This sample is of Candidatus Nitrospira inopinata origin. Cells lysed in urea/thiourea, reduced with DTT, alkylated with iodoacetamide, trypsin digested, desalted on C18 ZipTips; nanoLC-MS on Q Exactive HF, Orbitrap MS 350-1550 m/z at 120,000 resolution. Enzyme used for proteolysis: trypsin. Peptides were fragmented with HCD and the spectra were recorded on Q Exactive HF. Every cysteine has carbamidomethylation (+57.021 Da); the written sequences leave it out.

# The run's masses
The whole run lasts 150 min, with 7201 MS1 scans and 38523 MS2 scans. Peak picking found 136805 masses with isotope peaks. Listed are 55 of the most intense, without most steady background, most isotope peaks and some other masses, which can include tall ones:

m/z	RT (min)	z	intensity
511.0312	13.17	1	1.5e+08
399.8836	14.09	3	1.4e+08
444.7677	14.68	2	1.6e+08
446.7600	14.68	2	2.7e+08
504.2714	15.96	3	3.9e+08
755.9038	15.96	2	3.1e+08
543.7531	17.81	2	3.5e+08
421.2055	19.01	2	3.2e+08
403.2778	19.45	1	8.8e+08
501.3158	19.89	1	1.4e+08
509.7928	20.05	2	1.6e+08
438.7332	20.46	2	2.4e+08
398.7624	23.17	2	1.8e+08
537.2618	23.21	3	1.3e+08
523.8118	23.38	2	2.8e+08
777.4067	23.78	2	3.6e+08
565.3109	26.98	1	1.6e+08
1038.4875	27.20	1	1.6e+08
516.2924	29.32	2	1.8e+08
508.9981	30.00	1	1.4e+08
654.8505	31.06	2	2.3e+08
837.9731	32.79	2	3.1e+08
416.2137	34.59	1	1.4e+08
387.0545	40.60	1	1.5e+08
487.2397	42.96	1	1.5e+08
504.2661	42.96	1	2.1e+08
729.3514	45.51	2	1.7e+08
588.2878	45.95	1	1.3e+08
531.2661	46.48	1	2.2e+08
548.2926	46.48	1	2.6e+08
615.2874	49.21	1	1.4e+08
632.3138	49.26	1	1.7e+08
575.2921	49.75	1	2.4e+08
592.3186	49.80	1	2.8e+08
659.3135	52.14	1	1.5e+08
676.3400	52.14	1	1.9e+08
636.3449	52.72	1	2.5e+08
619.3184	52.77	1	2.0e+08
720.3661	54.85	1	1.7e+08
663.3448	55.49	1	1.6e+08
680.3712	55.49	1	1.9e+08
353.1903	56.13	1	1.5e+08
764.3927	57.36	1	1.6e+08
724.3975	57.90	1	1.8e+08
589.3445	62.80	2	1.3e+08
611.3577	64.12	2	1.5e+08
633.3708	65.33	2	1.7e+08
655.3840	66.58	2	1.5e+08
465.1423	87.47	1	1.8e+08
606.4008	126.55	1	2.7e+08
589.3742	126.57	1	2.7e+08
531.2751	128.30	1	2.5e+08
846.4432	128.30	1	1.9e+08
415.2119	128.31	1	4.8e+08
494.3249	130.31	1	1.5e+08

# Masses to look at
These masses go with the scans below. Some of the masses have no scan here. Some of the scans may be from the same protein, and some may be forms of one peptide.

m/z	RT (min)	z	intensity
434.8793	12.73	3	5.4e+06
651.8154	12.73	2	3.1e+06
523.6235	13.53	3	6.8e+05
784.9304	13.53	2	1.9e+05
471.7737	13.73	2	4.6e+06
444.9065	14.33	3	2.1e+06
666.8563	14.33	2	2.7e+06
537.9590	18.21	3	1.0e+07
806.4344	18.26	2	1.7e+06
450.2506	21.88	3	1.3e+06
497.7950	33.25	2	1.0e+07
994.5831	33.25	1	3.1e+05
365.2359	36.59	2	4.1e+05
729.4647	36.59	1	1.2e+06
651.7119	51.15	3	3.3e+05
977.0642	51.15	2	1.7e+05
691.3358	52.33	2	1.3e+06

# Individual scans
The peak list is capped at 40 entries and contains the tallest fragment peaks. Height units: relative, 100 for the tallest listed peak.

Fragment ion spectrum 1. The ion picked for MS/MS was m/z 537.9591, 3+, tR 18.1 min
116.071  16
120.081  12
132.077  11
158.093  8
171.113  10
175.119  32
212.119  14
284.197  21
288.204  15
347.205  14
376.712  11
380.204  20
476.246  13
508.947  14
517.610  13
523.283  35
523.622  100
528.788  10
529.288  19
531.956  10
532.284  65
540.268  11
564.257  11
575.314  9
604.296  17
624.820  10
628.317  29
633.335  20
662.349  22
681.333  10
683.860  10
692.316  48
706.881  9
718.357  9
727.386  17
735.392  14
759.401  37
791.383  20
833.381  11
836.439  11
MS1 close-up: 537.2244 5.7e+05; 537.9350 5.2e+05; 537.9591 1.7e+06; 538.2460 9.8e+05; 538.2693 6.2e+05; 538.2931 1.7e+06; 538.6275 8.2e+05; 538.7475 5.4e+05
Proposed peptide: (+43.01)-RLRPGETPSVETAR
Probability: 0.85
Next best: none found
Source protein: DNA-directed RNA polymerase subunit beta (rpoB, A0A0S4KTQ2, Candidatus Nitrospira)
Interpreted peaks: 158.093 (y1-NH3); 175.119 (y1); 347.205 (y3); 376.712 (b6^2); 380.204 (y7^2); 476.246 (y4); 531.956 (precursor-H2O^3); 532.284 (precursor-NH3^3); 575.314 (y5); 624.820 (b11-NH3^2); 633.335 (b11^2); 662.349 (y6); 683.860 (b12^2); 706.881 (y13^2); 735.392 (b6-NH3); 759.401 (y7); 836.439 (b7-NH3)

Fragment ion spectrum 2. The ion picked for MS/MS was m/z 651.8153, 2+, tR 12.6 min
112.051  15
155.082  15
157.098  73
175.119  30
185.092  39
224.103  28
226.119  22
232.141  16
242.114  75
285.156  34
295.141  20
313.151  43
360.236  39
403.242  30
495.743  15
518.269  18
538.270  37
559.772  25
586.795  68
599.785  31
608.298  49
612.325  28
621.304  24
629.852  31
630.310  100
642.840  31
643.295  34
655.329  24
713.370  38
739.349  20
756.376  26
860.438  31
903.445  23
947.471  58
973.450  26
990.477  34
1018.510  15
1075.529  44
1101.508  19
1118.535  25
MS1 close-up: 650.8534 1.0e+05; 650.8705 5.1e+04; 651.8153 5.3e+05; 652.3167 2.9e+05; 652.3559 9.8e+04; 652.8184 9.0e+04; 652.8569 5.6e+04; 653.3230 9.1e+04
Proposed peptide: SPGASFTHDK(+43.01)GR
Probability: 0.90
Next best: none found
Source protein: DNA-directed RNA polymerase subunit beta (rpoB, A0A0S4KTQ2, Candidatus Nitrospira)
Interpreted peaks: 155.082 (internal PG); 157.098 (a2); 175.119 (y1); 185.092 (b2); 224.103 (b3-H2O); 226.119 (internal PGA); 232.141 (y2); 242.114 (b3); 285.156 (a4); 295.141 (b4-H2O); 313.151 (b4); 403.242 (y3); 495.743 (y8^2); 518.269 (y4); 559.772 (y10^2); 599.785 (y11-NH3^2); 608.298 (y11^2); 643.295 (precursor-NH3^2); 655.329 (y5); 739.349 (y6-NH3); 756.376 (y6); 903.445 (y7); 973.450 (y8-NH3); 990.477 (y8); 1101.508 (y10-NH3); 1118.535 (y10)

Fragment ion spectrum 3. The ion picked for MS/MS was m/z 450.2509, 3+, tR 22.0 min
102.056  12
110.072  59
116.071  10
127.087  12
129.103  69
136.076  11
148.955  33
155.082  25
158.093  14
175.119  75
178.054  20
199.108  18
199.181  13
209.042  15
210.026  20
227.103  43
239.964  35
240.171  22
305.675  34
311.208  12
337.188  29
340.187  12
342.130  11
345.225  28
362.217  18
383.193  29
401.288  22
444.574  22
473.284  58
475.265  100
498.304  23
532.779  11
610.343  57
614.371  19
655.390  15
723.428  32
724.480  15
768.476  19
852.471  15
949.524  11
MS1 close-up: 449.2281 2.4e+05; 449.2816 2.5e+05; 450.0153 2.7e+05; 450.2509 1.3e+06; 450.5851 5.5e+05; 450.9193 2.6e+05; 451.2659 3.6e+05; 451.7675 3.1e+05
Proposed peptide: K(+43.01)LDPEIHQGLR
Probability: 0.75
Next best: (+43.01)-KLDPEIHQGLR, probability 0.15
Localization is not certain.
Source protein: DNA-directed RNA polymerase subunit beta (rpoB, A0A0S4KTQ2, Candidatus Nitrospira)
Interpreted peaks, assuming the first: 102.056 (imm. E); 110.072 (imm. H); 158.093 (y1-NH3); 175.119 (y1); 199.108 (internal PE-CO); 227.103 (internal PE); 305.675 (y5^2); 340.187 (internal PEI); 342.130 (internal DPE); 345.225 (y3); 362.217 (y6^2); 383.193 (b3-NH3); 444.574 (precursor-NH3^3); 473.284 (y4); 475.265 (y8^2); 532.779 (y9^2); 610.343 (y5); 723.428 (y6); 852.471 (y7); 949.524 (y8)

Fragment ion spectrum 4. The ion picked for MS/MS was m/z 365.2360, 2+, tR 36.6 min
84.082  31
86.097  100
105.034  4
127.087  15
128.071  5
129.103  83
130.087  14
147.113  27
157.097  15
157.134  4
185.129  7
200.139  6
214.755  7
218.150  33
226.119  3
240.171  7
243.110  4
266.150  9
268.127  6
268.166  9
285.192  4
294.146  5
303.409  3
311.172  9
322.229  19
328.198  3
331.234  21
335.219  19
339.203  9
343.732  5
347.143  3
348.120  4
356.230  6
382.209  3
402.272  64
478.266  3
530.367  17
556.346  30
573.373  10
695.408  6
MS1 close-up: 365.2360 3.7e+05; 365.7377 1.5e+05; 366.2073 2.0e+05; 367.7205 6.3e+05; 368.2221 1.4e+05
Proposed peptide: (+43.01)-LKAAGVK
Probability: 0.85
Next best: none found
Source protein: DNA-directed RNA polymerase subunit beta (rpoB, A0A0S4KTQ2, Candidatus Nitrospira)
Interpreted peaks: 84.082 (imm. K-NH3); 86.097 (imm. L/I); 129.103 (a1); 130.087 (y1-NH3); 147.113 (y1); 157.097 (b1); 200.139 (internal KA); 268.166 (b2-NH3); 285.192 (b2); 328.198 (internal KAAG); 339.203 (b3-NH3); 356.230 (b3); 556.346 (y6-NH3); 573.373 (y6)

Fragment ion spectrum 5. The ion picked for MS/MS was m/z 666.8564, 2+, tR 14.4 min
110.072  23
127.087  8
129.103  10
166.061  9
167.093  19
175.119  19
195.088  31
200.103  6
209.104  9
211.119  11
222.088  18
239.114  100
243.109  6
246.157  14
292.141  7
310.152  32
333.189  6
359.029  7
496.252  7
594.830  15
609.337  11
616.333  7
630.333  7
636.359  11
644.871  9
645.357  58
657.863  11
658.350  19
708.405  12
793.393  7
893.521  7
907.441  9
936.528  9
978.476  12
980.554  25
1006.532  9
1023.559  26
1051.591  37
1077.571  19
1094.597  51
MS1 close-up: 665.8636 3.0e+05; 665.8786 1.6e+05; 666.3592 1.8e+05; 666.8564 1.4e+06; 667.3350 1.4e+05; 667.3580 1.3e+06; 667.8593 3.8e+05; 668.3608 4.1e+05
Proposed peptide: THASGK(+43.01)VLYSAR
Probability: 0.85
Next best: none found
Source protein: DNA-directed RNA polymerase subunit beta (rpoB, A0A0S4KTQ2, Candidatus Nitrospira)
Interpreted peaks: 110.072 (imm. H); 175.119 (y1); 209.104 (internal HA); 211.119 (a2); 239.114 (b2); 246.157 (y2); 292.141 (b3-H2O); 310.152 (b3); 333.189 (y3); 496.252 (y4); 609.337 (y5); 616.333 (y11^2); 708.405 (y6); 936.528 (y8); 1006.532 (y9-NH3); 1023.559 (y9); 1077.571 (y10-NH3); 1094.597 (y10)

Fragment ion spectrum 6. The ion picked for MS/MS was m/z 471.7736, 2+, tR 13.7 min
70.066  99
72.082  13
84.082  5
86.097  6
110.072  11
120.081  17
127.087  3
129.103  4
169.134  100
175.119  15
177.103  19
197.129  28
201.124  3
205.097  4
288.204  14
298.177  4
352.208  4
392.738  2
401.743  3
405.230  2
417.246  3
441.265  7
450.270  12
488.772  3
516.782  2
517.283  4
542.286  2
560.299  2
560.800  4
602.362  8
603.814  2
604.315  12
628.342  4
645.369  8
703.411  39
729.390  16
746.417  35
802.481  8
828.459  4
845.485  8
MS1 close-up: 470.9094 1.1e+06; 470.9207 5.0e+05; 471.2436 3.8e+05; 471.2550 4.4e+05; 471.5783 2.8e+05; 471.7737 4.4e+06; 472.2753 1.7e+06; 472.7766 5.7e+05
Proposed peptide: not identified

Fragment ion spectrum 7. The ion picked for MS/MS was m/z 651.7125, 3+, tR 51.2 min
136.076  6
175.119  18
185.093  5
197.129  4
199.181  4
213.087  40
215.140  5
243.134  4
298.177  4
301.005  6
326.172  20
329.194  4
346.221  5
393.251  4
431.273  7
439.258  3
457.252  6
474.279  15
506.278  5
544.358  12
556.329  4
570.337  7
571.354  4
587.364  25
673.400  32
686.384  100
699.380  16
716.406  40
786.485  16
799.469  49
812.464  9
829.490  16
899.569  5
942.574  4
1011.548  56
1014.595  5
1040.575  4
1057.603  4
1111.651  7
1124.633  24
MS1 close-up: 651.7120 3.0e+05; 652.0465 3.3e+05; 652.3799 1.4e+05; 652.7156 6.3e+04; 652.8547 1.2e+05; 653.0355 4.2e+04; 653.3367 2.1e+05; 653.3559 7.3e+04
Proposed peptide: IRTSIDIPDLIEIQK(+43.01)R
Probability: 0.90
Next best: none found
Source protein: DNA-directed RNA polymerase subunit beta (rpoB, A0A0S4KTQ2, Candidatus Nitrospira)
Interpreted peaks: 175.119 (y1); 185.093 (internal PD-CO); 213.087 (internal PD); 215.140 (internal IE-CO); 243.134 (internal IE); 326.172 (internal DIP); 329.194 (y2-NH3); 346.221 (y2); 439.258 (internal IDIP); 457.252 (y3-NH3); 474.279 (y3); 506.278 (b9^2); 570.337 (y4-NH3); 571.354 (b5); 587.364 (y4); 686.384 (b6); 699.380 (y5-NH3); 716.406 (y5); 799.469 (b7); 812.464 (y6-NH3); 829.490 (y6); 942.574 (y7); 1011.548 (b9); 1040.575 (y8-NH3); 1057.603 (y8); 1124.633 (b10)

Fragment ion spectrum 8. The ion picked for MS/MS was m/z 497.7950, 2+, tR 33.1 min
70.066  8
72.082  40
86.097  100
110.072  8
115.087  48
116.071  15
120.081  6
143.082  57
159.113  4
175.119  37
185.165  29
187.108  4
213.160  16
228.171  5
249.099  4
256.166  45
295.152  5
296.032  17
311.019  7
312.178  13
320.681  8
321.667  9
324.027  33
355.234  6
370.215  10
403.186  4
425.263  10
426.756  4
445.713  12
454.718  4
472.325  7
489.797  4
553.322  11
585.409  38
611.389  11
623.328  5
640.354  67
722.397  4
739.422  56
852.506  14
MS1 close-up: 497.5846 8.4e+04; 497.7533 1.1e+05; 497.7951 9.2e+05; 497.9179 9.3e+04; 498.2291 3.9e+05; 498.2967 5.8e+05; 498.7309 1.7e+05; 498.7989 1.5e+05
Proposed peptide: (+43.01)-VIVSQLHR
Probability: 0.85
Next best: none found
Source protein: DNA-directed RNA polymerase subunit beta (rpoB, A0A0S4KTQ2, Candidatus Nitrospira)
Interpreted peaks: 72.082 (imm. V); 86.097 (imm. L/I); 110.072 (imm. H); 115.087 (a1); 143.082 (b1); 159.113 (internal VS-CO); 175.119 (y1); 185.165 (internal IV-CO); 187.108 (internal VS); 213.160 (internal IV); 228.171 (a2); 256.166 (b2); 295.152 (y2-NH3); 312.178 (y2); 320.681 (y5^2); 355.234 (b3); 370.215 (y6^2); 425.263 (y3); 426.756 (y7^2); 553.322 (y4); 623.328 (y5-NH3); 640.354 (y5); 722.397 (y6-NH3); 739.422 (y6); 852.506 (y7)

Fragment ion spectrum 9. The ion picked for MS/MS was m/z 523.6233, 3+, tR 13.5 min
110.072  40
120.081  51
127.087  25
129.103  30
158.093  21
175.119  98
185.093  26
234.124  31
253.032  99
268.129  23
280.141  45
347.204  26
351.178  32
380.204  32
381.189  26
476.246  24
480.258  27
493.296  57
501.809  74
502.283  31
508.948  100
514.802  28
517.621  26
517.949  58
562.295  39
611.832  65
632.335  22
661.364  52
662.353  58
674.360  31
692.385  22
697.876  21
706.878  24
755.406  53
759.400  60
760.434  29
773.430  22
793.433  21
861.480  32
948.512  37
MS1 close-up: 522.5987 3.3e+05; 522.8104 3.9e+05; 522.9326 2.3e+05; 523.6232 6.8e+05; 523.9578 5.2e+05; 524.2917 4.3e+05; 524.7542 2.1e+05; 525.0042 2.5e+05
Against scan 1, the neutral mass is about 43.01 Da lighter. Recurring here: that scan's y1, y3, y4, y6, y7, y7^2 and y13^2. Moved by the same mass, divided by the ion's charge: that scan's b11^2 to 611.832.
Proposed peptide: RLRPGETPSVETAR
Probability: 0.90
Next best: none found
Source protein: DNA-directed RNA polymerase subunit beta (rpoB, A0A0S4KTQ2, Candidatus Nitrospira)
Interpreted peaks: 127.087 (b2-NH3^2); 158.093 (y1-NH3); 175.119 (y1); 347.204 (y3); 380.204 (y7^2); 476.246 (y4); 517.621 (precursor-H2O^3); 517.949 (precursor-NH3^3); 611.832 (b11^2); 662.353 (y6); 692.385 (b6-NH3); 697.876 (b13^2); 706.878 (y13^2); 759.400 (y7); 793.433 (b7-NH3)

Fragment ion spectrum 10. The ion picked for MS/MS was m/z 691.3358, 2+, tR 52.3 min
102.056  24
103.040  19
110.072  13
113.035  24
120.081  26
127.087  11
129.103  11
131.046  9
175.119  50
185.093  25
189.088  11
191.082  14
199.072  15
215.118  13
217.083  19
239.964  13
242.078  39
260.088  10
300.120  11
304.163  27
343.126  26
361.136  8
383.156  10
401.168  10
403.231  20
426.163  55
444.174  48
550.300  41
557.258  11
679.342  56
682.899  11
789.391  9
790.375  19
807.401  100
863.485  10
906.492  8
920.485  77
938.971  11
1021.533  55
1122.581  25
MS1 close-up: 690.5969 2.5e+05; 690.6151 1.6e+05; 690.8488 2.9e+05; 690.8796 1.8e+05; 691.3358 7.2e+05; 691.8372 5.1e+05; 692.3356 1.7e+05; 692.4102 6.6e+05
Proposed peptide: (+43.01)-SETTLQEFVER
Probability: 0.90
Next best: none found
Source protein: DNA-directed RNA polymerase subunit beta (rpoB, A0A0S4KTQ2, Candidatus Nitrospira)
Interpreted peaks: 102.056 (imm. E); 120.081 (imm. F); 131.046 (b1); 175.119 (y1); 242.078 (b2-H2O); 260.088 (b2); 304.163 (y2); 343.126 (b3-H2O); 361.136 (b3); 403.231 (y3); 444.174 (b4-H2O); 550.300 (y4); 557.258 (b5-H2O); 679.342 (y5); 789.391 (y6-H2O); 790.375 (y6-NH3); 807.401 (y6); 920.485 (y7); 1021.533 (y8); 1122.581 (y9)

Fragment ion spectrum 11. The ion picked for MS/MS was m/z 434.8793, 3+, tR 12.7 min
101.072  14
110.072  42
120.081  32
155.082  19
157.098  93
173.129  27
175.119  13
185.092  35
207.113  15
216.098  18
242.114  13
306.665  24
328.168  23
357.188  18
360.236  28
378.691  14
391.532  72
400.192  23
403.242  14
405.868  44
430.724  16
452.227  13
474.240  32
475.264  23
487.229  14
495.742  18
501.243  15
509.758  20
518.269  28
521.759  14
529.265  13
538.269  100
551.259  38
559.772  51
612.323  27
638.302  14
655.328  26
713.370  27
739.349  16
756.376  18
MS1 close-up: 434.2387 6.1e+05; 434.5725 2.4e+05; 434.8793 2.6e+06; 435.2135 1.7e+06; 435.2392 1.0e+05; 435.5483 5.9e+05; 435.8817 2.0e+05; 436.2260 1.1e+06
Same neutral mass as scan 2, in a different charge state and at about the same time. Shared peaks include that scan's b3, y1, y3, y4, y5, y6, y8^2 and y10^2.
Proposed peptide: SPGASFTHDK(+43.01)GR
Probability: 0.65
Next best: (+43.01)-SPGASFTHDKGR, probability 0.05
Localization is not certain.
Source protein: DNA-directed RNA polymerase subunit beta (rpoB, A0A0S4KTQ2, Candidatus Nitrospira), if the peptide is right
Interpreted peaks, assuming the first: 110.072 (imm. H); 120.081 (imm. F); 155.082 (internal PG); 157.098 (a2); 175.119 (y1); 185.092 (b2); 216.098 (internal GAS); 242.114 (b3); 328.168 (y5^2); 378.691 (y6^2); 403.242 (y3); 405.868 (y11^3); 452.227 (y7^2); 487.229 (y8-NH3^2); 495.742 (y8^2); 501.243 (y4-NH3); 518.269 (y4); 551.259 (y10-NH3^2); 559.772 (y10^2); 638.302 (y5-NH3); 655.328 (y5); 739.349 (y6-NH3); 756.376 (y6)

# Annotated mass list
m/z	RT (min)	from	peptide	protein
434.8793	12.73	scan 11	SPGASFTHDK(+43.01)GR (uncertain)	rpoB, if the peptide is right
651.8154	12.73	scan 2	SPGASFTHDK(+43.01)GR	rpoB
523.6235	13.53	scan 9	RLRPGETPSVETAR	rpoB
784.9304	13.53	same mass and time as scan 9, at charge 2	RLRPGETPSVETAR	rpoB
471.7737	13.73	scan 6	unknown	-
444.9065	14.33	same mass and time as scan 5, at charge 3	THASGK(+43.01)VLYSAR	rpoB
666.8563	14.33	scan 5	THASGK(+43.01)VLYSAR	rpoB
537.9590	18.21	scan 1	(+43.01)-RLRPGETPSVETAR	rpoB
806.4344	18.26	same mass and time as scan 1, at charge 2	(+43.01)-RLRPGETPSVETAR	rpoB
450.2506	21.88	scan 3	K(+43.01)LDPEIHQGLR (site uncertain)	rpoB
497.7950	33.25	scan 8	(+43.01)-VIVSQLHR	rpoB
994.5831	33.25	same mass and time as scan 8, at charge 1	(+43.01)-VIVSQLHR	rpoB
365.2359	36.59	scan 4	(+43.01)-LKAAGVK	rpoB
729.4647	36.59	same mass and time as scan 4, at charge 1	(+43.01)-LKAAGVK	rpoB
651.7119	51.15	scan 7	IRTSIDIPDLIEIQK(+43.01)R	rpoB
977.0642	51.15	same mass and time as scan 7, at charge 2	IRTSIDIPDLIEIQK(+43.01)R	rpoB
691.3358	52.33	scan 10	(+43.01)-SETTLQEFVER	rpoB

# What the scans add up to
- Scans 1, 2, 3, 4, 5, 7, 8, 9 and 10: 8 peptides of DNA-directed RNA polymerase subunit beta (rpoB, A0A0S4KTQ2, Candidatus Nitrospira). These scans cover residues 2-12, 18-33, 150-181, 246-256, 285-291 and 376-389 of its 1318 residues. Scan 11 may belong here too.